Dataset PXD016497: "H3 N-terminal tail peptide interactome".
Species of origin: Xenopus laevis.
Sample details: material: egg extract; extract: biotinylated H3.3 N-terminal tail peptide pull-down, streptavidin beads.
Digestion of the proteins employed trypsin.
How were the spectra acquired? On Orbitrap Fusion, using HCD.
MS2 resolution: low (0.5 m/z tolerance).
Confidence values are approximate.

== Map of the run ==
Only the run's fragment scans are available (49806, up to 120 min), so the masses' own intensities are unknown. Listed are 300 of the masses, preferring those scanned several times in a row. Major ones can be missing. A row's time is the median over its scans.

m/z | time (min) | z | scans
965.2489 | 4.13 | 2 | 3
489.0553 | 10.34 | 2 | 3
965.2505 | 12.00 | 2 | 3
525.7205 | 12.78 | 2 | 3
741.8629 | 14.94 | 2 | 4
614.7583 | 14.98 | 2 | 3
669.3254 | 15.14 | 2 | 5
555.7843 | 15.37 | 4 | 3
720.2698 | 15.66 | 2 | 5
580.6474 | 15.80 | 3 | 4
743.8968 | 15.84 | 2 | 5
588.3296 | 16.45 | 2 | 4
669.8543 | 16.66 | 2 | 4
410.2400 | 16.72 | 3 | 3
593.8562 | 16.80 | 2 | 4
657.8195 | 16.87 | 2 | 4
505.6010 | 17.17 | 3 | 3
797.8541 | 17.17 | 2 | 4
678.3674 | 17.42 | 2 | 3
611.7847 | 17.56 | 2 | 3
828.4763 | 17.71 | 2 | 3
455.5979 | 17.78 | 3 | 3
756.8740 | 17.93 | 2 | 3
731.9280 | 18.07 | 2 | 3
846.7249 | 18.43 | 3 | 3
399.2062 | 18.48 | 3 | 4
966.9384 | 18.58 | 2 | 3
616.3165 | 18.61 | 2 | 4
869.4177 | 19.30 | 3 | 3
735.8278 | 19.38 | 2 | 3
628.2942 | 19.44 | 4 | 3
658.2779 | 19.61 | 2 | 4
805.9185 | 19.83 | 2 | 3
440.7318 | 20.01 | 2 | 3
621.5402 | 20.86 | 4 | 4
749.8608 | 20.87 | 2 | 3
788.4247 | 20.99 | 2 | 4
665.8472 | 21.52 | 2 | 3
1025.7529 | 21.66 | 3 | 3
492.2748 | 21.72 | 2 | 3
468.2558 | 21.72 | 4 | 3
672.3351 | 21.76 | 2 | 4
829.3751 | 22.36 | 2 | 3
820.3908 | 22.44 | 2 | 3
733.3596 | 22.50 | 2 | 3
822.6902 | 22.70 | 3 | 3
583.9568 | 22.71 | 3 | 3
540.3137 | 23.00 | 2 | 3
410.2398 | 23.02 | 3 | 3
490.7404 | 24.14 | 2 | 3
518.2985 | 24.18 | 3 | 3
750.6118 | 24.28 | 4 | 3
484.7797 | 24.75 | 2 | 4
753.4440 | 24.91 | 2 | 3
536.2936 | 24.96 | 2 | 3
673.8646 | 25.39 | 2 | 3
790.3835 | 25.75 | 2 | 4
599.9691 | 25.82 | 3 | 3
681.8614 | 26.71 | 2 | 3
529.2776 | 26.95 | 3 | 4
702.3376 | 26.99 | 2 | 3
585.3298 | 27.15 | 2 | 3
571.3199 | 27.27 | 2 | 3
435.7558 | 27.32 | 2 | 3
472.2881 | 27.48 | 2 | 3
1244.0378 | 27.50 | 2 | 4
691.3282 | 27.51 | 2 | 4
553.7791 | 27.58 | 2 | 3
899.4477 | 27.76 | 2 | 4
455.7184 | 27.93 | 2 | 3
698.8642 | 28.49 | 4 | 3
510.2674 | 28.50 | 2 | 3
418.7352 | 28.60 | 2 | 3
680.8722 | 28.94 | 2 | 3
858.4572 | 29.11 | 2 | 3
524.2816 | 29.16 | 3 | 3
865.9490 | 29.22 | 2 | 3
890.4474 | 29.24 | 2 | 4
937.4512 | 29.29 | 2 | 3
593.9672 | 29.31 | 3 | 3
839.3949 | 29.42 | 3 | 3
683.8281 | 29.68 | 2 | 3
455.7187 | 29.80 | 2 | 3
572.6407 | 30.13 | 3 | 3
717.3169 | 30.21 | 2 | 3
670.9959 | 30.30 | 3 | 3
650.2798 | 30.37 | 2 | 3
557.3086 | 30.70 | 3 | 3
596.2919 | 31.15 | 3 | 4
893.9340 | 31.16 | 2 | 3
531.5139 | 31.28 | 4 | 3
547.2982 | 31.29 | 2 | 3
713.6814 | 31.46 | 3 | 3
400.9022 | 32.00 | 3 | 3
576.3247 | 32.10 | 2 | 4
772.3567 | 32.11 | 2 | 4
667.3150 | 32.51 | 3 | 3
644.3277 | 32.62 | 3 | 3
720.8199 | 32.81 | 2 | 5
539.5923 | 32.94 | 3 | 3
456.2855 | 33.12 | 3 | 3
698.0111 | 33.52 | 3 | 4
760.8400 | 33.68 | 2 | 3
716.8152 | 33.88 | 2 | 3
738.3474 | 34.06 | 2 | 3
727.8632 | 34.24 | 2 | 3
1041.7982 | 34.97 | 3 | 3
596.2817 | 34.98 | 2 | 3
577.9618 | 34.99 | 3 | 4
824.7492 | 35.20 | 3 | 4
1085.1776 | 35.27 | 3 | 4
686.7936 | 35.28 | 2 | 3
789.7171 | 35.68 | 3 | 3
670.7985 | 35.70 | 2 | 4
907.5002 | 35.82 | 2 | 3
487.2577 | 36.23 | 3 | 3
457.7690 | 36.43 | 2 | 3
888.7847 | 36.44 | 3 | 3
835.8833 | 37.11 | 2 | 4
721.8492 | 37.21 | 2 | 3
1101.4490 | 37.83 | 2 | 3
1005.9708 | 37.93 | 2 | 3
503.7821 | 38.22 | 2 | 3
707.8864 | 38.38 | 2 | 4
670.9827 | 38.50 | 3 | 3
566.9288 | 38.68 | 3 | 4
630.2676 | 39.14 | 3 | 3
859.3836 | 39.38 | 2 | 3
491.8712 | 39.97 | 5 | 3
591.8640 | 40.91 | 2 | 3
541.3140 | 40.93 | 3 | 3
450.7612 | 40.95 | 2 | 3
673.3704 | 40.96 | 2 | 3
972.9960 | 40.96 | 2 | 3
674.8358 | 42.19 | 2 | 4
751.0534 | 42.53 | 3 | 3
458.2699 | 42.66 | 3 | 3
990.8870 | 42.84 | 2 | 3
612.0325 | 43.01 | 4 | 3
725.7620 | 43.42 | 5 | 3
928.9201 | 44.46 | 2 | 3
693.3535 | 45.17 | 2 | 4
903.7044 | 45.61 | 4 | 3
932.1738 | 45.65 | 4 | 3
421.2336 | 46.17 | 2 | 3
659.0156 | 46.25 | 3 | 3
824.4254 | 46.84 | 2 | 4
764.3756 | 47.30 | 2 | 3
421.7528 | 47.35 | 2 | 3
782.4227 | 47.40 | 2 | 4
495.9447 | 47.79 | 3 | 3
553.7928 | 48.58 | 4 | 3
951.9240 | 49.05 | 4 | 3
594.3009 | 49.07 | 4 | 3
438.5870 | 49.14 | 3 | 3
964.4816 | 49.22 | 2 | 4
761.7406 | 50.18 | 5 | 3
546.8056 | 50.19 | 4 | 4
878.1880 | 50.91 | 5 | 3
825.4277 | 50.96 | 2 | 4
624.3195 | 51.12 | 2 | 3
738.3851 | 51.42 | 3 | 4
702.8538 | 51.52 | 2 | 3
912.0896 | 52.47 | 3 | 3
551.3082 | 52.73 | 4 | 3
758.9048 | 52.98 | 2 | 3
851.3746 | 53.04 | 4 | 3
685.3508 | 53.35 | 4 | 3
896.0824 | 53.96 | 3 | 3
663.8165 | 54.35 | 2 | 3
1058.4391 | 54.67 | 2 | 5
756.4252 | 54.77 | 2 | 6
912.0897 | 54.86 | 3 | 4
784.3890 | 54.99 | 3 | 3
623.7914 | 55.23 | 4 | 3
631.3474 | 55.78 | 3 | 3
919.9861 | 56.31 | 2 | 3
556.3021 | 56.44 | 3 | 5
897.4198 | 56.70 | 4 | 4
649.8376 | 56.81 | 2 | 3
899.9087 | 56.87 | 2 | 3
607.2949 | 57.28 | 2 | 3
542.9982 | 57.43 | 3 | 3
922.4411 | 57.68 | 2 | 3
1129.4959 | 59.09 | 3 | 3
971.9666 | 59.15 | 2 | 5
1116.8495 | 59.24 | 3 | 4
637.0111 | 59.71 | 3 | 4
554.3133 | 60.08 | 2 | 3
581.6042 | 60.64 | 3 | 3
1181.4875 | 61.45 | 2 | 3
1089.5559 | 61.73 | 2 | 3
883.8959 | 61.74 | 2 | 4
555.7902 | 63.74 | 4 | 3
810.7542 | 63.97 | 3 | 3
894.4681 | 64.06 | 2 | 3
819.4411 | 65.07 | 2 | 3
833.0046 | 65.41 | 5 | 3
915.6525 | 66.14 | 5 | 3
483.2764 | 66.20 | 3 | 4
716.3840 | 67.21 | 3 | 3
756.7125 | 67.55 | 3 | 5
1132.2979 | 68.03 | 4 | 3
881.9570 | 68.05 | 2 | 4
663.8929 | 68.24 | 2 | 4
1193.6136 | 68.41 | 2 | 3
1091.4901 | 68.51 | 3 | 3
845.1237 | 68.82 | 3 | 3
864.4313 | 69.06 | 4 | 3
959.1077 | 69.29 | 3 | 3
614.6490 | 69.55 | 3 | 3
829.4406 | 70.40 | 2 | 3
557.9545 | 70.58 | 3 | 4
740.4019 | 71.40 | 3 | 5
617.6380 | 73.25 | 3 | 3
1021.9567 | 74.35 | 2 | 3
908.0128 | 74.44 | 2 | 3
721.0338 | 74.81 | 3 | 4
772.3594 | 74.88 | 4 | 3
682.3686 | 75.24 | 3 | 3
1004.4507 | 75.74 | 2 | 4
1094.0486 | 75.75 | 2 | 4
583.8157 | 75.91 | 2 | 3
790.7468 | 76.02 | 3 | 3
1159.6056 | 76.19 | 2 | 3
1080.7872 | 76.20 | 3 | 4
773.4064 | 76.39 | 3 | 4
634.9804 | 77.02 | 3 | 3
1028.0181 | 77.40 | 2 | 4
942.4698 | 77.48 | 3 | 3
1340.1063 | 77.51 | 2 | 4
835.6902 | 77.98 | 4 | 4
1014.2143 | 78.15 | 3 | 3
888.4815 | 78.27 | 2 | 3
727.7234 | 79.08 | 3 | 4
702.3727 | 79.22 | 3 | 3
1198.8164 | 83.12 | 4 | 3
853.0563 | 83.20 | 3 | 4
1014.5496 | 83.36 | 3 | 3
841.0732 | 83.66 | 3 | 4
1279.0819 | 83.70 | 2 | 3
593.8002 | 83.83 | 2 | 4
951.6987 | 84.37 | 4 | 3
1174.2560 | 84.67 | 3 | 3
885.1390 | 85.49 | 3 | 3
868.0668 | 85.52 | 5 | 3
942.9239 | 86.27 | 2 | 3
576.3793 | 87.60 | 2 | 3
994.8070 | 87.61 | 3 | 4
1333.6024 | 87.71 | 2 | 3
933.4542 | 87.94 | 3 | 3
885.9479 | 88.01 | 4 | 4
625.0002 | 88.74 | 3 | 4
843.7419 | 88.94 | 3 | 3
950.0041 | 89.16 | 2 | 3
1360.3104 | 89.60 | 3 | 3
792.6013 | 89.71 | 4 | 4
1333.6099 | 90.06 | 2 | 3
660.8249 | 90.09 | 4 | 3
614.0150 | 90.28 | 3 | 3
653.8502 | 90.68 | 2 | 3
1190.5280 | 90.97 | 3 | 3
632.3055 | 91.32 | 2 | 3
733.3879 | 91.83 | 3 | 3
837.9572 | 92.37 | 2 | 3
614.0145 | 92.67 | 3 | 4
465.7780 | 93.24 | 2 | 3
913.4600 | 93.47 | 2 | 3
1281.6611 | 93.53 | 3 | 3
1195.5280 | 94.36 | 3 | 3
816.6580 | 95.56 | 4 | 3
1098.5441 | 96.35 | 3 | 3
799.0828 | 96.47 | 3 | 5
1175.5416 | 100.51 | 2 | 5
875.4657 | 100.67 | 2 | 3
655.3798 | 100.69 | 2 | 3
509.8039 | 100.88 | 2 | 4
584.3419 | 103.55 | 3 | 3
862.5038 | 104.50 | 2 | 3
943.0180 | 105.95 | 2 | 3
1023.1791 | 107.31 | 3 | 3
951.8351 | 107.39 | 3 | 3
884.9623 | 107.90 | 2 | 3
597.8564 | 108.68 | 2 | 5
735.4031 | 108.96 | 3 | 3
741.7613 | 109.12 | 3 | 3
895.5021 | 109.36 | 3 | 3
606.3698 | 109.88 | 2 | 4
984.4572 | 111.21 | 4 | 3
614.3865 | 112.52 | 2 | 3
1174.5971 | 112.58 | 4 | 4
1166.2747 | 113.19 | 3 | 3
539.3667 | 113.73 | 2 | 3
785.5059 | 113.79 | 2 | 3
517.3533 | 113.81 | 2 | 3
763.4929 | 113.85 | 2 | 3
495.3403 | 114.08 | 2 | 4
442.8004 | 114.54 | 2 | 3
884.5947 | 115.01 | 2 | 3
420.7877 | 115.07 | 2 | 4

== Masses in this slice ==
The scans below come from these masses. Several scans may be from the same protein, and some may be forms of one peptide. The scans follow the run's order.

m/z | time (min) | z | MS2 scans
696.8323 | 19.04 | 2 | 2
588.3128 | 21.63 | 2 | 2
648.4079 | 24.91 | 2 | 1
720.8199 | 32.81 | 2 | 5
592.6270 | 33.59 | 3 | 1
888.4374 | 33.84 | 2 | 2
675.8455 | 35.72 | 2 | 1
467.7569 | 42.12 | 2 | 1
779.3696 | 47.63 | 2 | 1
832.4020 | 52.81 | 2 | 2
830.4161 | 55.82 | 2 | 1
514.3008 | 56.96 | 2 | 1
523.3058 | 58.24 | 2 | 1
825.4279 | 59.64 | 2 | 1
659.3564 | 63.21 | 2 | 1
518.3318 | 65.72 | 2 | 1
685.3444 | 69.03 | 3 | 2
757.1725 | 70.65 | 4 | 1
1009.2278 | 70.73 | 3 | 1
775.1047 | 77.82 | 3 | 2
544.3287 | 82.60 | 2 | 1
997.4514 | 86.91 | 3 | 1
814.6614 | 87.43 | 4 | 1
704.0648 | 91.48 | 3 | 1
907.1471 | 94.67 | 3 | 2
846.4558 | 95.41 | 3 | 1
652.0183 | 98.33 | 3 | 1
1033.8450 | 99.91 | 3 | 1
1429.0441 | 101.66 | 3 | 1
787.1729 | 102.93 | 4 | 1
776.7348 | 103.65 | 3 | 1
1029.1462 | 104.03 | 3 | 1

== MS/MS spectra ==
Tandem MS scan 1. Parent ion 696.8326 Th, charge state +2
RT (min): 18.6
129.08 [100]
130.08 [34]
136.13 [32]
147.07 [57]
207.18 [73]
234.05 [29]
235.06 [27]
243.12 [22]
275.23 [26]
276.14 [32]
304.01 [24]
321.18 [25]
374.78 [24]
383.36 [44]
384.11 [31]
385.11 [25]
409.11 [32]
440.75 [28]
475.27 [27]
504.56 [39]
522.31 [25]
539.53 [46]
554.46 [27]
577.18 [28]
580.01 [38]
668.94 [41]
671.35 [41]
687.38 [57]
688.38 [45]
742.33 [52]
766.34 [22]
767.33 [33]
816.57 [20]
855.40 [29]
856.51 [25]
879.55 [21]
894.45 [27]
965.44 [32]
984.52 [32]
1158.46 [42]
Marked peaks: y(1)-18 = 129.08, y(1) = 147.07, a(2) = 207.18, y(2) = 234.05, b(2) = 235.06, y(3) = 321.18, b(4) = 409.11, y(11)^2 = 580.01, y(6) = 671.35, y(7) = 742.33, y(8) = 855.40, y(9) = 984.52, y(11) = 1158.46
Candidates: {"SFCAEIAHNVSSK": "near certain, 99%"}
Source protein: 60S ribosomal protein L32 (XELAEV_18023939mg, A0A974D5Y4)

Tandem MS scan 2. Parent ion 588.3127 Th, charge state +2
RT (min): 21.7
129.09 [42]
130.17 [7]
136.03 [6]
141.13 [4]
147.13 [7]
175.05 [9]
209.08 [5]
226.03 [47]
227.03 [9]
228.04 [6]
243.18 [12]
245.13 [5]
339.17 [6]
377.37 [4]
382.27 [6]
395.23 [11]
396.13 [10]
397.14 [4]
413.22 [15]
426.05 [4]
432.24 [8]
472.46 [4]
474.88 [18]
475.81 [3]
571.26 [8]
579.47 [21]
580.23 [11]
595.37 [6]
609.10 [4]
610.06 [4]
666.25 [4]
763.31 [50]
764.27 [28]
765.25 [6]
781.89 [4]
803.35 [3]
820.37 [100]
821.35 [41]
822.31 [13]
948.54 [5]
Marked peaks: Y immonium = 136.03, y(1) = 175.05, b(2) = 228.04, y(2)-17 = 245.13, b(3)-17 = 339.17, y(7)^2 = 382.27, b(4)-18 = 395.23, b(4) = 413.22, y(4) = 432.24, y(9)^2 = 474.88, prec-18^2 = 579.47, y(5) = 595.37, y(6) = 666.25, y(7) = 763.31, y(7) isotope = 764.27, y(8)-17 = 803.35, y(8) = 820.37, y(8) isotope = 821.35, y(9) = 948.54
Candidates: {"(ac)-ANKGPAYGLSR": "near certain, 99%"}
Source protein: Transgelin (tagln2.L, A0A1L8FCQ5)

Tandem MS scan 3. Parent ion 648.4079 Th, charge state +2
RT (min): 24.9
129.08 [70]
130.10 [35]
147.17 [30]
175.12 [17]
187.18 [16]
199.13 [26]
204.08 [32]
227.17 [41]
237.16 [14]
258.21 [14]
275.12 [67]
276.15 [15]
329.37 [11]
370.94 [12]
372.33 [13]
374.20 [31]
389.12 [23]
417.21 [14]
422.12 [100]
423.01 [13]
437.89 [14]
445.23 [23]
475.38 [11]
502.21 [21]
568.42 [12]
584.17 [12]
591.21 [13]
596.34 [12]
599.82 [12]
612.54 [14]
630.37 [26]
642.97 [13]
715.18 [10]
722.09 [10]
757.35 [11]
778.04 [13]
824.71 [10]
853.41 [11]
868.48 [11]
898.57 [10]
Marked peaks: nothing assigned
Candidates: not identified

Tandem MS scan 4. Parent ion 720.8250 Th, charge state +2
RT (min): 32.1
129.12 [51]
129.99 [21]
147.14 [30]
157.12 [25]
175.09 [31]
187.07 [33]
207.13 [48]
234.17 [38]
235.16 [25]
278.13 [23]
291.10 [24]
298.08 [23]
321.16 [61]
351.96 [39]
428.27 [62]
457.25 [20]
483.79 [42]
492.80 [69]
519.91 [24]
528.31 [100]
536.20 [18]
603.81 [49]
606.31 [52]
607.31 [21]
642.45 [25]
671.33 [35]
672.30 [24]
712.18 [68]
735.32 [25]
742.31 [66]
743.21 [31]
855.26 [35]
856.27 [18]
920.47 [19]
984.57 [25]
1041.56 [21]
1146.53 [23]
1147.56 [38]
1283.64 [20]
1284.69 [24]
Relative to scan 1, the neutral mass is about 47.98 Da heavier. Shared peaks include scan 1's b(2), y(1), y(2), y(3), y(6), y(7) and y(9). Moved by the same mass, divided by the ion's charge: that scan's b(4) to 457.25, y(11)^2 to 603.81.
Marked peaks: y(1)-18 = 129.12, y(1) = 147.14, a(2) = 207.13, y(2) = 234.17, b(2) = 235.16, y(3) = 321.16, y(8)^2 = 428.27, b(4) = 457.25, y(9)^2 = 492.80, y(10)^2 = 528.31, y(11)^2 = 603.81, y(6) = 671.33, prec-18^2 = 712.18, y(7) = 742.31, y(7) isotope = 743.21, y(9) = 984.57
Candidates: {"SFC(triox)AEIAHNVSSK": "very likely, 90%"}
Source protein: 60S ribosomal protein L32 (XELAEV_18023939mg, A0A974D5Y4)

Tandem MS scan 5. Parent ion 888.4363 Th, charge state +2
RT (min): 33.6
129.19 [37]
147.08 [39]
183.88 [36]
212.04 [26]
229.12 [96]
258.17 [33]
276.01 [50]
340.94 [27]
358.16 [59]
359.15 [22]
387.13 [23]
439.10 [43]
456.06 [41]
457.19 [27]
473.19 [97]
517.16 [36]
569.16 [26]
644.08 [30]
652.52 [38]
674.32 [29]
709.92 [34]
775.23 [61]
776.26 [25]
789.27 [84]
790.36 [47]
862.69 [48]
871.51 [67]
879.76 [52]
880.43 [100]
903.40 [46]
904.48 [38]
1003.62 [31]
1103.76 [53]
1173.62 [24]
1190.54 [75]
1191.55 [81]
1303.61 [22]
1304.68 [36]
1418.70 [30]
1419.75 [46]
Marked peaks: y(1)-18 = 129.19, y(1) = 147.08, b(2)-17 = 212.04, b(2) = 229.12, y(2) = 276.01, b(3)-17 = 340.94, b(3) = 358.16, y(3)-17 = 387.13, b(4)-17 = 456.06, b(4) = 473.19, y(4) = 517.16, b(5)-17 = 569.16, y(11)^2 = 652.52, y(12)^2 = 709.92, y(6) = 775.23, y(6) isotope = 776.26, prec-18^2 = 879.76, y(7) = 903.40, y(9) = 1103.76, y(10)-17 = 1173.62, y(10) = 1190.54, y(11) = 1303.61, y(12) = 1418.70
Candidates: {"NNEDLSTVKEELQEK": "near certain, 99%"}
Source protein: Glutathione S-transferase omega (MGC82327, Q6NRQ9)

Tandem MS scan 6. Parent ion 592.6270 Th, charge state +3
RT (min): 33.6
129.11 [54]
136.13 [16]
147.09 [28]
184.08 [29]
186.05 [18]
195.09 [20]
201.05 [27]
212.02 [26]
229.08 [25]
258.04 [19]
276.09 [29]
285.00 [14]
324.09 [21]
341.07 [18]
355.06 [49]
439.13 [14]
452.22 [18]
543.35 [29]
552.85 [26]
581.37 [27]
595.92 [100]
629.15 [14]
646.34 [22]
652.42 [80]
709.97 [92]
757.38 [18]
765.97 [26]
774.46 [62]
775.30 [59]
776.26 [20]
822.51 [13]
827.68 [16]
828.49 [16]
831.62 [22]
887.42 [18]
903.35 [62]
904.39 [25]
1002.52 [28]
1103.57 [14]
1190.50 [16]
Same neutral mass as scan 5, at another charge and at about the same time. The peaks in common include that scan's b(2), y(1), y(2), y(7), y(9), y(10), y(11)^2 and y(12)^2.
Marked peaks: y(1)-18 = 129.11, y(1) = 147.09, a(2) = 201.05, b(2)-17 = 212.02, b(2) = 229.08, y(2)-18 = 258.04, y(2) = 276.09, b(3)-17 = 341.07, y(7)^2 = 452.22, y(9)-18^2 = 543.35, y(10)^2 = 595.92, y(5) = 646.34, y(11)^2 = 652.42, y(12)^2 = 709.97, y(6)-18 = 757.38, y(13)^2 = 774.46, y(14)-18^2 = 822.51, y(14)^2 = 831.62, y(7) = 903.35, y(7) isotope = 904.39, y(8) = 1002.52, y(9) = 1103.57, y(10) = 1190.50
Candidates: {"NNEDLSTVKEELQEK": "near certain, 99%"}
Source protein: Glutathione S-transferase omega (MGC82327, Q6NRQ9)

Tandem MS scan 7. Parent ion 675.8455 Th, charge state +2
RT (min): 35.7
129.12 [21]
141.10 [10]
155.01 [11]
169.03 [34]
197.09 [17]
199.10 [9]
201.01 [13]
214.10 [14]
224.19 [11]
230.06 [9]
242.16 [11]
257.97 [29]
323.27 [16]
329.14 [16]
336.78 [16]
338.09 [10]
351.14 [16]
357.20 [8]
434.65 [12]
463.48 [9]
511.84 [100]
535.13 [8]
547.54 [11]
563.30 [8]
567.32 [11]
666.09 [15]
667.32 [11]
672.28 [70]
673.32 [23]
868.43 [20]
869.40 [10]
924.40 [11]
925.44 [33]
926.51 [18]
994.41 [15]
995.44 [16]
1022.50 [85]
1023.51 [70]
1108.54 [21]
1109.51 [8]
Marked peaks: a(3) = 230.06, b(3) = 257.97, b(4) = 329.14, y(8)^2 = 434.65, y(9)^2 = 463.48, y(10)^2 = 511.84, y(11)^2 = 547.54, y(6) = 672.28, y(6) isotope = 673.32, y(8) = 868.43, y(8) isotope = 869.40, y(9) = 925.44, y(9) isotope = 926.51, y(10) = 1022.50, y(10) isotope = 1023.51
Candidates: {"GCPAPGPVPEGTIR": "very likely, 90%"}
Source protein: Glutathione S-transferase omega (MGC82327, Q6NRQ9)

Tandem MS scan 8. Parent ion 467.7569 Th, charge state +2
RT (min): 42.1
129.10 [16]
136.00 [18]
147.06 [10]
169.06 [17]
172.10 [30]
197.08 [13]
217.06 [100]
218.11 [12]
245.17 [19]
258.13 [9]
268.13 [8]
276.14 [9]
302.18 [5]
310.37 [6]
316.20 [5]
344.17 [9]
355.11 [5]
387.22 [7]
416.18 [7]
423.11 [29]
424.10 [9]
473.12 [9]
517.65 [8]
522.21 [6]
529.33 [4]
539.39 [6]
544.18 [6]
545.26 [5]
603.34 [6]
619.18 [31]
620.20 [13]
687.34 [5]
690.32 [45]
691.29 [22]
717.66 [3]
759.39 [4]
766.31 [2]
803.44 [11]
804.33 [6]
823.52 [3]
Marked peaks: y(1)-18 = 129.10, y(1) = 147.06, a(2) = 217.06, b(2) = 245.17, y(2)-18 = 258.13, y(2) = 276.14, y(5)^2 = 310.37, b(3) = 316.20, y(3) = 423.11, y(3) isotope = 424.10, y(4) = 522.21, y(5) = 619.18, y(5) isotope = 620.20, y(6) = 690.32, y(6) isotope = 691.29, y(7) = 803.44, y(7) isotope = 804.33
Candidates: {"MIAPVFEK": "near certain, 99%"}
Source protein: MGC80314 protein (XB5909790.S, Q6GQ64)

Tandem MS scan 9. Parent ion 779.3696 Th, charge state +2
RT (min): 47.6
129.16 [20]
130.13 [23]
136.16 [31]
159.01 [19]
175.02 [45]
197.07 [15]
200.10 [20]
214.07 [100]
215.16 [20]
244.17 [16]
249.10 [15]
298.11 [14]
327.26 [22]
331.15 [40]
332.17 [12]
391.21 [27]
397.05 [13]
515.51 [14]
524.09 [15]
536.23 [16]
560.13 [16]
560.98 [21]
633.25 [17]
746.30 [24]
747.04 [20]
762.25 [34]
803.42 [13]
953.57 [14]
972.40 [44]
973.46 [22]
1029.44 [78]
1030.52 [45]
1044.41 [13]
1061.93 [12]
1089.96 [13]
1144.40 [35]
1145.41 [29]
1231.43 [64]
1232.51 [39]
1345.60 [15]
Marked peaks: W immonium = 159.01, y(1) = 175.02, b(2)-17 = 197.07, b(2) = 214.07, b(3) = 327.26, y(3) = 331.15, b(4)-17 = 397.05, y(9)^2 = 515.51, y(5) = 560.13, y(6) = 746.30, y(8) = 972.40, y(8) isotope = 973.46, y(9) = 1029.44, y(9) isotope = 1030.52, y(10) = 1144.40, y(10) isotope = 1145.41, y(11) = 1231.43, y(11) isotope = 1232.51
Candidates: {"VNLSDGPEWNDGVR": "near certain, 99%"}
Source protein: RRM domain-containing protein (sfpq.S, A0A974DIL1)

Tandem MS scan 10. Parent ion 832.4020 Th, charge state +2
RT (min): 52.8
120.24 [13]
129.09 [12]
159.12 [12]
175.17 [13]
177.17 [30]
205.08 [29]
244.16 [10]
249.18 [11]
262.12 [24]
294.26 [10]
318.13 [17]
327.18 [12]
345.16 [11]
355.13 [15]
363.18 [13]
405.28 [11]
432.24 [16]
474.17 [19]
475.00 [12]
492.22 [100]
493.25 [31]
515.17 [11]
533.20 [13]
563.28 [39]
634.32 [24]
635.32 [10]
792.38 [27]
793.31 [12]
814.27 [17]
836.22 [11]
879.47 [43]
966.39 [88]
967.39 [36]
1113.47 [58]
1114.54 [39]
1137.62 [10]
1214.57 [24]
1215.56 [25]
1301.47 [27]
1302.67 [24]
Marked peaks: F immonium = 120.24, y(1)-18 = 129.09, a(2) = 177.17, b(2) = 205.08, b(3)-18 = 244.16, b(3) = 262.12, y(2) = 294.26, b(4)-18 = 345.16, b(4) = 363.18, b(5)-18 = 432.24, y(4)-18 = 474.17, y(4) = 492.22, y(4) isotope = 493.25, b(6)-18 = 533.20, y(5) = 563.28, y(6) = 634.32, y(6) isotope = 635.32, y(8) = 792.38, y(8) isotope = 793.31, y(9) = 879.47, y(10) = 966.39, y(10) isotope = 967.39, y(11) = 1113.47, y(11) isotope = 1114.54, y(12) = 1214.57, y(13) = 1301.47, y(13) isotope = 1302.67
Candidates: {"GFGTSTFSSGTAAPTFK": "near certain, 99%"}
Source protein: Nuclear pore complex protein Nup153 (nup153, Q640Z6)

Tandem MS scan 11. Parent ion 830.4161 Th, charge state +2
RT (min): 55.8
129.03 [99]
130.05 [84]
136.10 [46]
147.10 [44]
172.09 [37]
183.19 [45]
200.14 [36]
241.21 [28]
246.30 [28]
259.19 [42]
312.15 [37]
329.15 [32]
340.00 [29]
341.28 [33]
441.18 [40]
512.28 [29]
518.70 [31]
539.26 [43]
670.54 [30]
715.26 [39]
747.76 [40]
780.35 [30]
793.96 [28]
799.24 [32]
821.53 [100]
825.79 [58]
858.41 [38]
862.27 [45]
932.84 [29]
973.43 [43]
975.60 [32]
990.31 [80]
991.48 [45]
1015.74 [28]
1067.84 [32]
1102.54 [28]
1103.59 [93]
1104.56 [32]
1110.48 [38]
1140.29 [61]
Marked peaks: y(1)-18 = 129.03, y(1) = 147.10, a(2) = 172.09, b(2) = 200.14, y(2) = 246.30, b(3)-17 = 312.15, b(3) = 329.15, b(4)-17 = 441.18, b(5)-18 = 539.26, b(7)-18 = 780.35, prec-18^2 = 821.53, y(7) = 862.27, y(8) = 990.31, y(8) isotope = 991.48, y(9) = 1103.59, y(9) isotope = 1104.56
Candidates: {"QAEEVLQQEMEVVK": "near certain, 99%"}
Source protein: Cell division cycle 5-like protein (cdc5l.L, A1A5J6)

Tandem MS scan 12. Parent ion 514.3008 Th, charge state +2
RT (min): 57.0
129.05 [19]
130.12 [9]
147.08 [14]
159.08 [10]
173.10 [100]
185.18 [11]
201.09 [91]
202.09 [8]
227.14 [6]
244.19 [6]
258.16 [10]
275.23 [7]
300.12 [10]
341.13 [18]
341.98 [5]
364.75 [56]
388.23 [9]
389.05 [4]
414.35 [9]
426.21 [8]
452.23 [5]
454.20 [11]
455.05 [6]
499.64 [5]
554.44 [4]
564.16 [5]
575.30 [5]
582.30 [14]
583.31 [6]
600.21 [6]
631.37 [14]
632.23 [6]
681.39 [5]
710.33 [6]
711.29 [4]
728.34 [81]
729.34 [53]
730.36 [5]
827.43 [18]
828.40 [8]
Marked peaks: y(1)-18 = 129.05, y(1) = 147.08, W immonium = 159.08, a(2) = 173.10, b(2) = 201.09, y(2)-17 = 258.16, y(2) = 275.23, b(3) = 300.12, y(6)^2 = 364.75, y(3) = 388.23, y(7)^2 = 414.35, a(5) = 426.21, b(5) = 454.20, y(5) = 631.37, y(5) isotope = 632.23, y(6)-18 = 710.33, y(6) = 728.34, y(7) = 827.43, y(7) isotope = 828.40
Candidates: {"SIVPGWLQK": "near certain, 99%"}
Source protein: Nuclear pore complex protein Nup153 (nup153, Q640Z6)

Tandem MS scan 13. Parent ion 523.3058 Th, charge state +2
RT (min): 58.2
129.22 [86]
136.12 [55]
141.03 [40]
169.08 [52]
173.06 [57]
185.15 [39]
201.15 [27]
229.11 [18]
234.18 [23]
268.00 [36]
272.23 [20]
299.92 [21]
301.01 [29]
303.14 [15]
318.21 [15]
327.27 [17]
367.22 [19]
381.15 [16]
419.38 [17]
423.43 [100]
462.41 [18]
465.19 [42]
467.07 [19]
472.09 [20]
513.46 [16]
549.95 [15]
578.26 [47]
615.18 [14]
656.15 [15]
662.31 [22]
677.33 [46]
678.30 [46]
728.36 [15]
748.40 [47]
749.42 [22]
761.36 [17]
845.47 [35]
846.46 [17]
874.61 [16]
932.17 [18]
Marked peaks: a(2) = 173.06, b(2) = 201.15, y(4) = 318.21, y(9)^2 = 423.43, y(5) = 465.19, y(6) = 578.26, y(7) = 677.33, b(7) = 728.36, y(8) = 748.40, y(8) isotope = 749.42, y(9) = 845.47, y(9) isotope = 846.46
Candidates: {"LSPAVLFGGGK": "near certain, 99%"}
Source protein: Nibrin (nbn.L, Q6XV80)

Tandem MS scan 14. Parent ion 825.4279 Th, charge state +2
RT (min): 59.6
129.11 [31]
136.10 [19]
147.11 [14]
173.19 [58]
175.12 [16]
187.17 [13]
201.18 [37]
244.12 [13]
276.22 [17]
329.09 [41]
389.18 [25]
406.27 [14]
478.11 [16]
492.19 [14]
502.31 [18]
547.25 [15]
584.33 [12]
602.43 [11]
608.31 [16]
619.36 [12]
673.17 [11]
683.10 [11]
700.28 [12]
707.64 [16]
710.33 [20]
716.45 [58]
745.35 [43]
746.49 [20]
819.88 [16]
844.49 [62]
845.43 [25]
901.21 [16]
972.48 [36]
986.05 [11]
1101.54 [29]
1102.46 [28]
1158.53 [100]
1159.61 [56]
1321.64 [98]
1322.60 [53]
Marked peaks: Y immonium = 136.10, a(2) = 173.19, y(1) = 175.12, b(2) = 201.18, y(2) = 276.22, b(3) = 329.09, y(3) = 389.18, b(4) = 492.19, y(4) = 502.31, y(12)-18^2 = 716.45, y(6) = 745.35, y(6) isotope = 746.49, y(7) = 844.49, y(7) isotope = 845.43, y(8) = 972.48, y(9) = 1101.54, y(10) = 1158.53, y(10) isotope = 1159.61, y(11) = 1321.64, y(11) isotope = 1322.60
Candidates: {"SLQYGEQVNEILTR": "near certain, 99%"}
Source protein: DnaJ homolog subfamily C member 13 isoform X1 (dnajc13.S, A0A8J0VMZ4)

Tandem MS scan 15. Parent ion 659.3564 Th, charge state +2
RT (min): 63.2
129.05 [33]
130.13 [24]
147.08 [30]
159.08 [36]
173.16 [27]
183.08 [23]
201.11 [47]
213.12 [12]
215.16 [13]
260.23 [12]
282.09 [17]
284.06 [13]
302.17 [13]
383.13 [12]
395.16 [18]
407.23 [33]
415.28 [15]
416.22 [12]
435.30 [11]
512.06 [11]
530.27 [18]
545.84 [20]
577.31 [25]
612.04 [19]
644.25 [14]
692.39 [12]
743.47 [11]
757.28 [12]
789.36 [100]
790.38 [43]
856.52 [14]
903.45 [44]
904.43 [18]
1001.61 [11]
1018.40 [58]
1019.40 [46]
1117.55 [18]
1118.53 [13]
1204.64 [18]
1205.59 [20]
Marked peaks: y(1)-18 = 129.05, y(1) = 147.08, a(2) = 173.16, b(2)-18 = 183.08, b(2) = 201.11, y(2) = 260.23, b(3)-18 = 282.09, y(7)^2 = 395.16, y(3) = 407.23, b(4) = 415.28, b(5)-17 = 512.06, y(5) = 577.31, y(6) = 692.39, y(7) = 789.36, y(7) isotope = 790.38, y(8) = 903.45, y(8) isotope = 904.43, y(9) = 1018.40, y(9) isotope = 1019.40, y(10) = 1117.55, y(10) isotope = 1118.53, y(11) = 1204.64
Candidates: {"LSVDNPDAVFLK": "near certain, 99%"}
Source protein: MGC80314 protein (XB5909790.S, Q6GQ64)

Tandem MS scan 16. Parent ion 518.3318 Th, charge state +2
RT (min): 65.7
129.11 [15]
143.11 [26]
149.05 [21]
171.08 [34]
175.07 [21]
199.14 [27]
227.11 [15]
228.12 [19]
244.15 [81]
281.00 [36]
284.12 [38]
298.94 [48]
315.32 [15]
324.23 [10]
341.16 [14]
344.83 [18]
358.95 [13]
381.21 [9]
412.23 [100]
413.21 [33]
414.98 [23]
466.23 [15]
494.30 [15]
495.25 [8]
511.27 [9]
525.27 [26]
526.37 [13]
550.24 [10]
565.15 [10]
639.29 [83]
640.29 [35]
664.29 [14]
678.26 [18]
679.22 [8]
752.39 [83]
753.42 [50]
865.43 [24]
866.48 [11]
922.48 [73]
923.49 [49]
Marked peaks: y(1)-18 = 129.11, a(2) = 143.11, b(2) = 171.08, y(2)-17 = 227.11, y(2) = 244.15, b(3) = 284.12, y(4) = 412.23, y(4) isotope = 413.21, b(5)-17 = 494.30, b(5) = 511.27, y(5) = 525.27, y(6) = 639.29, y(6) isotope = 640.29, y(7) = 752.39, y(7) isotope = 753.42, y(8) = 865.43, y(8) isotope = 866.48, y(9) = 922.48, y(9) isotope = 923.49
Candidates: {"LGLLNLPAPK": "near certain, 99%"}
Source protein: Cell division cycle 5-like protein (cdc5l.L, A1A5J6)

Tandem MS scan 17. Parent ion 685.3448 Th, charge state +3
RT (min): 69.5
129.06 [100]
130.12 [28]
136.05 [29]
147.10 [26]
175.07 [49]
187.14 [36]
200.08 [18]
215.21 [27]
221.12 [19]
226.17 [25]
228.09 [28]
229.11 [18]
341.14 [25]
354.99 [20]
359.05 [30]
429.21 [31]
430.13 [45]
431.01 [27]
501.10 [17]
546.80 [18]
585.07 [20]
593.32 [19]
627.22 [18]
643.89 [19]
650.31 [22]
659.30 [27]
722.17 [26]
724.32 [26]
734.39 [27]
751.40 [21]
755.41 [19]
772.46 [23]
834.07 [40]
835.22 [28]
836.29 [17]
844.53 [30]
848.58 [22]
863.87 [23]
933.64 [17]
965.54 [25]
Marked peaks: y(1)-18 = 129.06, y(1) = 147.10, a(2) = 187.14, b(2) = 215.21, b(4)-18 = 341.14, b(4) = 359.05, b(5) = 430.13, b(6) = 501.10, b(8) = 659.30, y(17)^2 = 848.58
Candidates: {"VDGSAASAGFAFGVTNPTEKK": "very likely, 90%"}
Source protein: Nuclear pore complex protein Nup153 (nup153, Q640Z6)

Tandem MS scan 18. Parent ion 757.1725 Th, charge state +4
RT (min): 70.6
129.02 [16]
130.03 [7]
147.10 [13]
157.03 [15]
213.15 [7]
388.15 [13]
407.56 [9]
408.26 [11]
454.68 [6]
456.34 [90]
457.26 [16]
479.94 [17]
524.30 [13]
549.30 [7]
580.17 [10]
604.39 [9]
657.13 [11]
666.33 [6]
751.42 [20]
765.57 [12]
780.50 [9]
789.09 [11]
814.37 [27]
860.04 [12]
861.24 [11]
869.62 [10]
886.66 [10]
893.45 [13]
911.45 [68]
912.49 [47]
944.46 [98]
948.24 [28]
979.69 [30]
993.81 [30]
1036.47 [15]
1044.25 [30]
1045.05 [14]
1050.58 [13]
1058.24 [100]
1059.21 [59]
Marked peaks: y(1)-18 = 129.02, y(1) = 147.10, a(2) = 157.03, y(3) = 388.15, y(8)^2 = 456.34, y(5) or b(6)-18 = 604.39, b(7) = 751.42, b(14)^2 = 789.09, y(7) = 814.37, y(15)^2 = 860.04, y(8)-18 = 893.45, y(8) = 911.45, y(8) isotope = 912.49, b(17)^2 = 944.46, b(18)^2 = 993.81, b(19)^2 = 1058.24
Candidates: {"ALPRPSEVNETILRPVNVEPPLTDLQK": "very likely, 90%"}
Source protein: Cell division cycle 5-like protein (cdc5l.L, A1A5J6)

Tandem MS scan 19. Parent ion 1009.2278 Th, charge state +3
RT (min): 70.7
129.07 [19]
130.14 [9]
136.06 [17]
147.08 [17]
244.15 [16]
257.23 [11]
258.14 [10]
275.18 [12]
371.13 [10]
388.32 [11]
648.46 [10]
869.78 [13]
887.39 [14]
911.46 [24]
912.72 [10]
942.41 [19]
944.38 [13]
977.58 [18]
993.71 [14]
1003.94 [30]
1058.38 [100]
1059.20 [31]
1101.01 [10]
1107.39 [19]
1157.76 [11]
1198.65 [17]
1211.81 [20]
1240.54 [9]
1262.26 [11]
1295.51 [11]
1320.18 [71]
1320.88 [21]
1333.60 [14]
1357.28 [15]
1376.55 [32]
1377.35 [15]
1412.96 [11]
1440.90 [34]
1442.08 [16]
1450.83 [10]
Same neutral mass as scan 18, at another charge and at about the same time. The peaks in common include that scan's b(17)^2, b(18)^2, b(19)^2, y(1), y(3) and y(8).
Marked peaks: y(1)-18 = 129.07, y(1) = 147.08, y(2)-18 = 257.23, y(2) = 275.18, y(3)-17 = 371.13, y(3) = 388.32, b(16)^2 = 887.39, y(8) = 911.46, b(17)^2 = 944.38, b(18)^2 = 993.71, b(19)^2 = 1058.38, b(22)^2 = 1211.81, b(23)^2 = 1262.26, b(24)^2 = 1320.18, b(25)^2 = 1376.55
Candidates: {"ALPRPSEVNETILRPVNVEPPLTDLQK": "very likely, 90%"}
Source protein: Cell division cycle 5-like protein (cdc5l.L, A1A5J6)

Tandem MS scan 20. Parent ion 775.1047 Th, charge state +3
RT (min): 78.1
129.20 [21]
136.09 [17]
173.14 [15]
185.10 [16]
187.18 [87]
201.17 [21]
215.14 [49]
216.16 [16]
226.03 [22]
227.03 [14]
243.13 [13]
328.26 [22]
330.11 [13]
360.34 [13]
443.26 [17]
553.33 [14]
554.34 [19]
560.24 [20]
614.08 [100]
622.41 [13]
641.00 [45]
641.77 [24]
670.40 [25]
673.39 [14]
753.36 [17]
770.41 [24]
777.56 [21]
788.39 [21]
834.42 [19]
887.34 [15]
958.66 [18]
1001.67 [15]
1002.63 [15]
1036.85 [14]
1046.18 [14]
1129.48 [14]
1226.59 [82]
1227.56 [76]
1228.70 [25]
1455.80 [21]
Marked peaks: a(2) = 187.18, b(2) = 215.14, b(3) = 328.26, y(3) = 360.34, y(5) = 560.24, y(11)^2 = 614.08, y(12)^2 = 670.40, y(6) = 673.39, b(7)-17 = 753.36, b(7) = 770.41, y(14)^2 = 777.56, y(7) = 788.39, y(15)^2 = 834.42, y(8) = 887.34, y(9) = 1001.67, y(19)-18^2 = 1046.18, y(10) = 1129.48, y(11) = 1226.59, y(11) isotope = 1227.56
Candidates: {"TILSNQIVDIPQNVDISLKGR": "near certain, 99%"}
Source protein: a variant or close relative of Large ribosomal subunit protein uL6 (XELAEV_18008996mg, A0A974I0J7)

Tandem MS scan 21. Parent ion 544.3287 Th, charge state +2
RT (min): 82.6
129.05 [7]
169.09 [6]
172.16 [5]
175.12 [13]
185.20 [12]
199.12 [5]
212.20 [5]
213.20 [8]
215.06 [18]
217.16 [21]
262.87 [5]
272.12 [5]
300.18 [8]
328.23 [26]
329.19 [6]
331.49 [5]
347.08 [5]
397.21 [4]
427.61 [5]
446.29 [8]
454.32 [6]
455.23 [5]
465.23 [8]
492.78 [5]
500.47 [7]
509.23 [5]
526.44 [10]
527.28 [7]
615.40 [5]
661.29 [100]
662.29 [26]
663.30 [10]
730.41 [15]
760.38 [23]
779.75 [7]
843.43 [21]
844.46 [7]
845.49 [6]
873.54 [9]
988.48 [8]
Marked peaks: y(1) = 175.12, b(2) = 215.06, a(3) = 300.18, b(3) = 328.23, y(5) = 661.29, y(5) isotope = 662.29, y(6) = 760.38, y(7) = 873.54, y(8) = 988.48
Candidates: {"VDLVPYLLR": "near certain, 99%"}
Source protein: DnaJ homolog subfamily C member 13 isoform X1 (dnajc13.S, A0A8J0VMZ4)

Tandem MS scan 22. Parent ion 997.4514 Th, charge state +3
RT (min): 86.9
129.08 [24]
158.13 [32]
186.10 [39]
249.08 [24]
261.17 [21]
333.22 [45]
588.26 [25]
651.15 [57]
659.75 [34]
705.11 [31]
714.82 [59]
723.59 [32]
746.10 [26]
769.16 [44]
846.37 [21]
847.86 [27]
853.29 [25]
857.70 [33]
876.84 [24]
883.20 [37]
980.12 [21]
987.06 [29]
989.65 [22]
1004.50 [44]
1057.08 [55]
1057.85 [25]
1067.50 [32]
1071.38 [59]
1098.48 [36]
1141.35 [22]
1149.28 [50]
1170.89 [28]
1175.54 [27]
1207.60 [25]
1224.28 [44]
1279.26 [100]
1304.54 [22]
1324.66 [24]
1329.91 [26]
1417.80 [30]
Marked peaks: a(2) = 158.13, b(2) = 186.10, b(3) = 333.22, y(6) = 746.10, y(21)^3 = 853.29, y(7) = 883.20, y(18)^2 = 1067.50, y(9) = 1098.48, y(19)^2 = 1149.28, y(21)^2 = 1279.26, b(11)-17 = 1304.54, y(11) = 1324.66, y(22)^2 = 1329.91
Candidates: {"NAFTPYYSDDFTEDLLSQHDEEVVR": "very likely, 90%"}
Source protein: MGC53266 protein (prc1.2.S, Q7ZXD0)

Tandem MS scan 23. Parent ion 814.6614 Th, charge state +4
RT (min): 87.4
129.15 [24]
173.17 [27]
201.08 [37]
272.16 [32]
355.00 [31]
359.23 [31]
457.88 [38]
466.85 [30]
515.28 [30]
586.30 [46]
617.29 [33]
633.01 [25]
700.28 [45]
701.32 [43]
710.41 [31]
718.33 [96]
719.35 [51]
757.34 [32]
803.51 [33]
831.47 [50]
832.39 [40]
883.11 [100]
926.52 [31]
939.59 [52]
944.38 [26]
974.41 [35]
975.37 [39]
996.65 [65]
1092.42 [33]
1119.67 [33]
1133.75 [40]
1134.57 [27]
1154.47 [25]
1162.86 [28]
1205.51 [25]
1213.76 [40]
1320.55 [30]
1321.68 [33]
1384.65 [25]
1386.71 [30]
Marked peaks: a(1) or y(1)-18 = 129.15, y(3) = 359.23, b(8)^2 = 466.85, y(4) = 515.28, y(5) = 586.30, b(5) = 617.29, b(11)^2 = 633.01, y(12)^2 = 710.41, b(6) = 718.33, b(6) isotope = 719.35, b(7) = 831.47, y(15)^2 = 883.11, y(16)^2 = 939.59, y(17)^2 = 996.65, y(9) = 1092.42, b(10) = 1133.75, b(10) isotope = 1134.57, y(20)-17^2 = 1154.47, y(20)^2 = 1162.86, y(10) = 1205.51, y(11) = 1320.55
Candidates: {"RLIFSTITSNMNLSEEVDLEDYVARPDK": "near certain, 99%"}
Source protein: 26S proteasome regulatory subunit 6B (psmc4.L, Q6PAD3)

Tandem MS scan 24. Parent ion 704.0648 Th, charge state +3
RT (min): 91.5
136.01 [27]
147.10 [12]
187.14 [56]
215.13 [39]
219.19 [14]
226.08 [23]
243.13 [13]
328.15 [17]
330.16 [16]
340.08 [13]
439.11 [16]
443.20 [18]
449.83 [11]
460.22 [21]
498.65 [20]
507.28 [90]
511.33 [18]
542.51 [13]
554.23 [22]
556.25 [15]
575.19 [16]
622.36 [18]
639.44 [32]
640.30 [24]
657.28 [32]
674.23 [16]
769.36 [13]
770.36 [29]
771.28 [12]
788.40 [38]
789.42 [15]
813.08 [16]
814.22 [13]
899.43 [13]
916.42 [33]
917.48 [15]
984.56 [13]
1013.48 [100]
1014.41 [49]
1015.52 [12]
Compared with scan 20, the neutral mass is about 213.12 Da lighter. Recurring here: scan 20's b(2), b(3) and b(7). Shifted by that mass: scan 20's y(3) to 147.10 (y(1) here), y(6) to 460.22 (y(4) here), y(7) to 575.19 (y(5) here), y(8) to 674.23 (y(6) here), y(9) to 788.40 (y(7) here).
Marked peaks: y(1) = 147.10, a(2) = 187.14, b(2) = 215.13, y(2)-17 = 243.13, b(3) = 328.15, y(3)-17 = 330.16, y(4)-17 = 443.20, y(4) = 460.22, y(9)^2 = 507.28, y(5) = 575.19, b(6) = 657.28, y(6) = 674.23, b(7) = 770.36, b(7) isotope = 771.28, y(7) = 788.40, y(7) isotope = 789.42, y(8)-17 = 899.43, y(8) = 916.42, y(8) isotope = 917.48, b(9) = 984.56, y(9) = 1013.48, y(9) isotope = 1014.41
Candidates: {"TILSNQIVDIPQNVDISLK": "near certain, 99%"}
Source protein: a variant or close relative of Large ribosomal subunit protein uL6 (XELAEV_18008996mg, A0A974I0J7)

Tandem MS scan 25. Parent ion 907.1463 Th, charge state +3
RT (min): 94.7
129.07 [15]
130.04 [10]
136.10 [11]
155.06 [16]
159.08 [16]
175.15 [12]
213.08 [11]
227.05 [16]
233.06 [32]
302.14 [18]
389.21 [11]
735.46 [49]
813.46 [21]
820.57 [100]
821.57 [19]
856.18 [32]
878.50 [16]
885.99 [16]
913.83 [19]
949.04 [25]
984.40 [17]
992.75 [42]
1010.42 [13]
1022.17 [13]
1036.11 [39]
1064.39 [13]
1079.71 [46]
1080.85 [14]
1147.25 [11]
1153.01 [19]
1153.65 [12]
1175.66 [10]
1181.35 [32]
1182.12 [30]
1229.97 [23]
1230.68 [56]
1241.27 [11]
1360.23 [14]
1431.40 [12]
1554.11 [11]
Marked peaks: y(1) = 175.15, a(2) = 233.06, y(13)^2 = 735.46, y(23)^3 = 820.57, y(15)^2 = 856.18, y(16)^2 or b(17)-18^2 = 913.83, y(17)^2 = 949.04, y(18)^2 = 992.75, y(19)^2 = 1036.11, y(20)^2 = 1079.71, y(21)^2 = 1153.01, b(22)^2 = 1181.35, y(23)^2 = 1229.97
Candidates: {"FLPGFSSSADQLPVRIQTDAVMALR": "very likely, 90%"}
Source protein: Vitellogenin-A2 (P18709)

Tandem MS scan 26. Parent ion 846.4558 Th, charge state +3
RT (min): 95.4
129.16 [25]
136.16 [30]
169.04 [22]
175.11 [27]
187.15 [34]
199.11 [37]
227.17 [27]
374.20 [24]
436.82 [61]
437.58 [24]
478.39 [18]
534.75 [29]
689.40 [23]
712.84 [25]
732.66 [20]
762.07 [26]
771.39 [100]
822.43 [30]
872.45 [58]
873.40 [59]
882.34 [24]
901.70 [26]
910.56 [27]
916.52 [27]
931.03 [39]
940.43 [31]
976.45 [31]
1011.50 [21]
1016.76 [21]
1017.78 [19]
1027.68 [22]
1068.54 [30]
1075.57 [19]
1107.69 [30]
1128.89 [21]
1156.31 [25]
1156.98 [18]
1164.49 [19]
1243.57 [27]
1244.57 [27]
Marked peaks: Y immonium = 136.16, y(1) = 175.11, a(2) = 199.11, b(2) = 227.17, y(7)^2 = 436.82, b(5) = 478.39, y(9)^2 = 534.75, y(21)^3 = 771.39, y(7) = 872.45, b(17)^2 or y(15)^2 = 882.34, a(9) = 910.56, y(9) = 1068.54, y(20)^2 = 1107.69, y(21)^2 = 1156.31
Candidates: {"ILPPGLLAYLDSTDPVPEKDIDR": "very likely, 90%"}
Source protein: DnaJ homolog subfamily C member 13 isoform X1 (dnajc13.S, A0A8J0VMZ4)

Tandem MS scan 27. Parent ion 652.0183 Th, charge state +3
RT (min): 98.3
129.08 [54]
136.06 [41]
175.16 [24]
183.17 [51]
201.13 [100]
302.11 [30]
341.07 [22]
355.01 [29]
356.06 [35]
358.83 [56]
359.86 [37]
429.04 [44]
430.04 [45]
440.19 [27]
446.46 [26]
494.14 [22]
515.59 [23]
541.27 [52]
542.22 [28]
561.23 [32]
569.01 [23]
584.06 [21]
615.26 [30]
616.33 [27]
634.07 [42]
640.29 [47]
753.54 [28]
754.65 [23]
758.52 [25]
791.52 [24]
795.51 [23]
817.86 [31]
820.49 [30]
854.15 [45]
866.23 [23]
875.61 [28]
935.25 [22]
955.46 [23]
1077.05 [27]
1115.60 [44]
Marked peaks: y(1) = 175.16, a(2) = 201.13, y(4) = 440.19, b(9)^2 = 494.14, y(5) = 541.27, y(6) = 640.29, y(7) = 753.54, y(14)^2 = 758.52, y(10) = 1115.60
Candidates: {"DLPITEAVFNTLVTGHAR": "very likely, 90%"}
Source protein: Leucine-rich PPR motif-containing protein, mitochondrial (lrpprc.L, A0A974CVR5)

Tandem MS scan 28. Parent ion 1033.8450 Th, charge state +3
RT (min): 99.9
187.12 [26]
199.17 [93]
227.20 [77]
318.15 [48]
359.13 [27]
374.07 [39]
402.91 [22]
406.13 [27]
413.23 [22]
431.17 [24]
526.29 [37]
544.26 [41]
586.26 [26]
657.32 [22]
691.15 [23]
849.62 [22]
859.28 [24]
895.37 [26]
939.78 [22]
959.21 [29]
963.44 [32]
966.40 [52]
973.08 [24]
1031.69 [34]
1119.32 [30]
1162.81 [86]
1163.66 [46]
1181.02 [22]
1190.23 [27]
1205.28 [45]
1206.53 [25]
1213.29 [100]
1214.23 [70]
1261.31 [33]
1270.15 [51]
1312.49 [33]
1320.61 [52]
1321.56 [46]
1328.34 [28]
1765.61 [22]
Against scan 23, the neutral mass is about 156.10 Da lighter. Recurring here: that scan's y(3), y(5), y(11), y(16)^2 and y(20)^2.
Marked peaks: a(2) = 199.17, b(2) = 227.20, y(3) = 359.13, b(3) = 374.07, b(5)-18 = 544.26, y(5) = 586.26, b(6)-18 = 657.32, y(16)^2 = 939.78, y(8) = 963.44, y(19)^2 = 1119.32, y(20)^2 = 1162.81, y(21)^2 = 1213.29, y(11) = 1320.61, y(11) isotope = 1321.56
Candidates: {"LIFSTITSNMNLSEEVDLEDYVARPDK": "very likely, 90%"}
Source protein: 26S proteasome regulatory subunit 6B (psmc4.L, Q6PAD3)

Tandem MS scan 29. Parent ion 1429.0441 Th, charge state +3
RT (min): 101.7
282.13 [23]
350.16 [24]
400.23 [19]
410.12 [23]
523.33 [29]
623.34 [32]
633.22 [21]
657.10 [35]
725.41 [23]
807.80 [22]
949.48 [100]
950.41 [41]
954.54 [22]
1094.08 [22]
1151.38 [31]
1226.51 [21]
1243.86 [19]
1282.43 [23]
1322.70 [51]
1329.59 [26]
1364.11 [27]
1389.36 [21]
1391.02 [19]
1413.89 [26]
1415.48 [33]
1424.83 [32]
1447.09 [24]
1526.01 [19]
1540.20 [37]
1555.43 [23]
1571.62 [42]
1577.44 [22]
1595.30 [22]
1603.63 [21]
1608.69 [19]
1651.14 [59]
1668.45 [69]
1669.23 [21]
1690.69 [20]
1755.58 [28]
Marked peaks: b(4) = 410.12, b(5) = 523.33, b(9) = 949.48, b(9) isotope = 950.41, y(11) = 1226.51, y(12)-17 = 1322.70, y(26)^2 = 1413.89, y(29)^2 = 1571.62, y(15) = 1651.14, y(31)^2 = 1668.45
Candidates: {"HSNALVDVLPPEADSSITMLTADQKPDVLYSDIGGMDIQK via the M+1 peak": "toss-up, 60%"}
Source protein: 26S proteasome regulatory subunit 6B (psmc4.L, Q6PAD3), if the peptide is right

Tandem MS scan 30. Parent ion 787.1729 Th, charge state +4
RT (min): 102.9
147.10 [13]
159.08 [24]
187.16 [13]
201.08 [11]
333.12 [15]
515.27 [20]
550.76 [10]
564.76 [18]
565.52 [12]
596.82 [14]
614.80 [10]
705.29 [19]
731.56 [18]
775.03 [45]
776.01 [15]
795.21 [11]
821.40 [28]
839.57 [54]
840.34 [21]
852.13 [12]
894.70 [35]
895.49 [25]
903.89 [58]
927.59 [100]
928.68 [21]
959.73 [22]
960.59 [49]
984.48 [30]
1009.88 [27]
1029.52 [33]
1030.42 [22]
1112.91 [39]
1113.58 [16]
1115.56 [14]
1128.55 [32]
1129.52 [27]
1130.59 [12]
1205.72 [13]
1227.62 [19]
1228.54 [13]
Marked peaks: y(1) = 147.10, a(2) = 159.08, b(2) = 187.16, y(3) = 333.12, b(9)^2 = 515.27, b(10)^2 = 564.76, b(11)^2 = 614.80, b(6) = 705.29, y(13)^2 = 731.56, y(14)^2 = 775.03, y(15)^2 = 839.57, b(23)^3 = 852.13, y(16)^2 = 903.89, y(18)^2 = 1009.88, b(9) = 1029.52, b(9) isotope = 1030.42, b(10) = 1128.55, b(10) isotope = 1129.52, b(11) = 1227.62, b(11) isotope = 1228.54
Candidates: {"SVYAHFPINVVIQESGSLVEIRNFLGEK": "very likely, 90%"}
Source protein: Large ribosomal subunit protein uL6 (XELAEV_18008996mg, A0A974I0J7)

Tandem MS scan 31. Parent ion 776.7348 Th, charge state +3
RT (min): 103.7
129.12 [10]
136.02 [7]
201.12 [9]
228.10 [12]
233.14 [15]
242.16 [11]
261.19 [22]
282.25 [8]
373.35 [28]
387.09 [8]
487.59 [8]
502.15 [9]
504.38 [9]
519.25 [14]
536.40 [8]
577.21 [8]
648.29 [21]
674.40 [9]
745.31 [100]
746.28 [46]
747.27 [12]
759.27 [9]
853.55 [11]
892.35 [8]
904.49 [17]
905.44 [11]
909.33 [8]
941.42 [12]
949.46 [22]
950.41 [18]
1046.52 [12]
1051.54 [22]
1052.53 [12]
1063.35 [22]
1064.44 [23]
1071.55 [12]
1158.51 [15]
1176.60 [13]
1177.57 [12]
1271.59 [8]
Marked peaks: Y immonium = 136.02, b(2) = 201.12, b(3)-18 = 282.25, y(7)^2 = 373.35, y(5)-17 = 502.15, y(5) = 519.25, b(5) = 577.21, y(6) = 648.29, y(7) = 745.31, y(7) isotope = 746.28, y(8) = 892.35, y(9) = 949.46, y(10) = 1063.35, y(19)^2 = 1064.44, y(11)-18 = 1158.51, y(11) = 1176.60, y(11) isotope = 1177.57
Candidates: {"ISVYNYEAVILNGFPESGLSR": "very likely, 90%"}
Source protein: Vitellogenin-A2 (P18709)

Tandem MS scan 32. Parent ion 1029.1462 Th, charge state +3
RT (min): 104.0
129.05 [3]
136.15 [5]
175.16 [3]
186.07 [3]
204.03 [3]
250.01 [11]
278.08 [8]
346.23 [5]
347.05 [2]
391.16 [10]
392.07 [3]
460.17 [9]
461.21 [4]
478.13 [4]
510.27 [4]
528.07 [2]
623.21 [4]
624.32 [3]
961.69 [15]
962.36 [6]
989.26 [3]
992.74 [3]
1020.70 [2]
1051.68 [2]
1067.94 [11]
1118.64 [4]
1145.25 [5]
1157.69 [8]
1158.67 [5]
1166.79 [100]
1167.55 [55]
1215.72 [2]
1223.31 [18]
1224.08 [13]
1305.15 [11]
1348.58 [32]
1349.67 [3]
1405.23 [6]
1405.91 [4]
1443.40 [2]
Marked peaks: Y immonium = 136.15, y(1) = 175.16, a(2) = 250.01, b(2) = 278.08, b(3) = 391.16, b(3) isotope = 392.07, b(4)-18 = 460.17, b(4) = 478.13, b(5)-18 = 623.21, y(15)^2 = 961.69, y(17)^2 = 1067.94, y(19)-18^2 = 1157.69, y(19)^2 = 1166.79, y(20)^2 or y(9) = 1223.31, y(22)^2 = 1348.58
Candidates: {"NYLSYLPTPDYSAFETEIMRNEFER": "very likely, 90%"}
Source protein: Pre-mRNA-splicing factor SPF27 (bcas2.L, Q5HZR0)

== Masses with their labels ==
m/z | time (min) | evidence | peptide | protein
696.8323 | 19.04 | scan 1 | SFCAEIAHNVSSK | 60S ribosomal protein L32 (A0A974D5Y4)
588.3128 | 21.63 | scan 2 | (ac)-ANKGPAYGLSR | tagln2.L
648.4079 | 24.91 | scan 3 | unlabelled | -
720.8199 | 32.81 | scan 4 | SFC(triox)AEIAHNVSSK | 60S ribosomal protein L32 (A0A974D5Y4)
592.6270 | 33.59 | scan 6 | NNEDLSTVKEELQEK | Glutathione S-transferase omega (Q6NRQ9)
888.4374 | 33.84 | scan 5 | NNEDLSTVKEELQEK | Glutathione S-transferase omega (Q6NRQ9)
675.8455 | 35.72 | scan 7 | GCPAPGPVPEGTIR | Glutathione S-transferase omega (Q6NRQ9)
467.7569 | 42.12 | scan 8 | MIAPVFEK | MGC80314 protein (Q6GQ64)
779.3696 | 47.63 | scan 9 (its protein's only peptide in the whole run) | VNLSDGPEWNDGVR | sfpq.S (rests on one peptide)
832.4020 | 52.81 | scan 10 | GFGTSTFSSGTAAPTFK | nup153
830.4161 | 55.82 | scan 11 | QAEEVLQQEMEVVK | cdc5l.L
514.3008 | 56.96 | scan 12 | SIVPGWLQK | nup153
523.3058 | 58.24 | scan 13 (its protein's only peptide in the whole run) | LSPAVLFGGGK | nbn.L (rests on one peptide)
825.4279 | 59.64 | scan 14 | SLQYGEQVNEILTR | dnajc13.S
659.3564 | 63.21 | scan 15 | LSVDNPDAVFLK | MGC80314 protein (Q6GQ64)
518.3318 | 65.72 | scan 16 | LGLLNLPAPK | cdc5l.L
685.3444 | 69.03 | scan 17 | VDGSAASAGFAFGVTNPTEKK | nup153
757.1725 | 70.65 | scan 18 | ALPRPSEVNETILRPVNVEPPLTDLQK | cdc5l.L
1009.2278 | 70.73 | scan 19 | ALPRPSEVNETILRPVNVEPPLTDLQK | cdc5l.L
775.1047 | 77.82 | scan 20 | TILSNQIVDIPQNVDISLKGR | a variant or close relative of Large ribosomal subunit protein uL6 (A0A974I0J7)
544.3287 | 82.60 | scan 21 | VDLVPYLLR | dnajc13.S
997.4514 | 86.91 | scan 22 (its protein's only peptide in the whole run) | NAFTPYYSDDFTEDLLSQHDEEVVR | prc1.2.S (rests on one peptide)
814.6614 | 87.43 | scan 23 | RLIFSTITSNMNLSEEVDLEDYVARPDK | psmc4.L
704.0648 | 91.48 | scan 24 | TILSNQIVDIPQNVDISLK | a variant or close relative of Large ribosomal subunit protein uL6 (A0A974I0J7)
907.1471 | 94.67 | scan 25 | FLPGFSSSADQLPVRIQTDAVMALR | Vitellogenin-A2 (P18709)
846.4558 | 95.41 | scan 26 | ILPPGLLAYLDSTDPVPEKDIDR | dnajc13.S
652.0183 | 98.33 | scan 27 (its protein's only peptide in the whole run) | DLPITEAVFNTLVTGHAR | lrpprc.L (rests on one peptide)
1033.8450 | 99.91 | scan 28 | LIFSTITSNMNLSEEVDLEDYVARPDK | psmc4.L
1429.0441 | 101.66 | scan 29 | HSNALVDVLPPEADSSITMLTADQKPDVLYSDIGGMDIQK via the M+1 peak (uncertain) | psmc4.L, if the peptide is right
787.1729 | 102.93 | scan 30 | SVYAHFPINVVIQESGSLVEIRNFLGEK | Large ribosomal subunit protein uL6 (A0A974I0J7)
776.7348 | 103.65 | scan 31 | ISVYNYEAVILNGFPESGLSR | Vitellogenin-A2 (P18709)
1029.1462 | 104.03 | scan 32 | NYLSYLPTPDYSAFETEIMRNEFER | bcas2.L

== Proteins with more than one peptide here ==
- Scans 5, 6 and 7: 2 peptides of Glutathione S-transferase omega (MGC82327, Q6NRQ9). These scans cover residues 11-24 and 135-149 of its 241 residues.
- Scans 8 and 15: 2 peptides of MGC80314 protein (XB5909790.S, Q6GQ64). These scans cover residues 37-56 of its 105 residues.
- Scans 10, 12 and 17: 3 peptides of Nuclear pore complex protein Nup153 (nup153, Q640Z6). These scans cover residues 52-60, 942-958 and 1156-1176 of its 1605 residues.
- Scans 11, 16, 18 and 19: 3 peptides of Cell division cycle 5-like protein (cdc5l.L, A1A5J6). These scans cover residues 479-488, 545-571 and 633-646 of its 804 residues.
- Scans 14, 21 and 26: 3 peptides of DnaJ homolog subfamily C member 13 isoform X1 (dnajc13.S, A0A8J0VMZ4). These scans cover residues 655-677, 2135-2143 and 2173-2186 of its 2244 residues.
- Scans 20, 24 and 30: 3 peptides of Large ribosomal subunit protein uL6 (XELAEV_18008996mg, A0A974I0J7) or of its close relatives.
- Scans 23 and 28: 2 peptides of 26S proteasome regulatory subunit 6B (psmc4.L, Q6PAD3). These scans cover residues 344-371 of its 420 residues. Scan 29 may belong here too.
- Scans 25 and 31: 2 peptides of Vitellogenin-A2 (P18709). These scans cover residues 29-49 and 499-523 of its 1807 residues.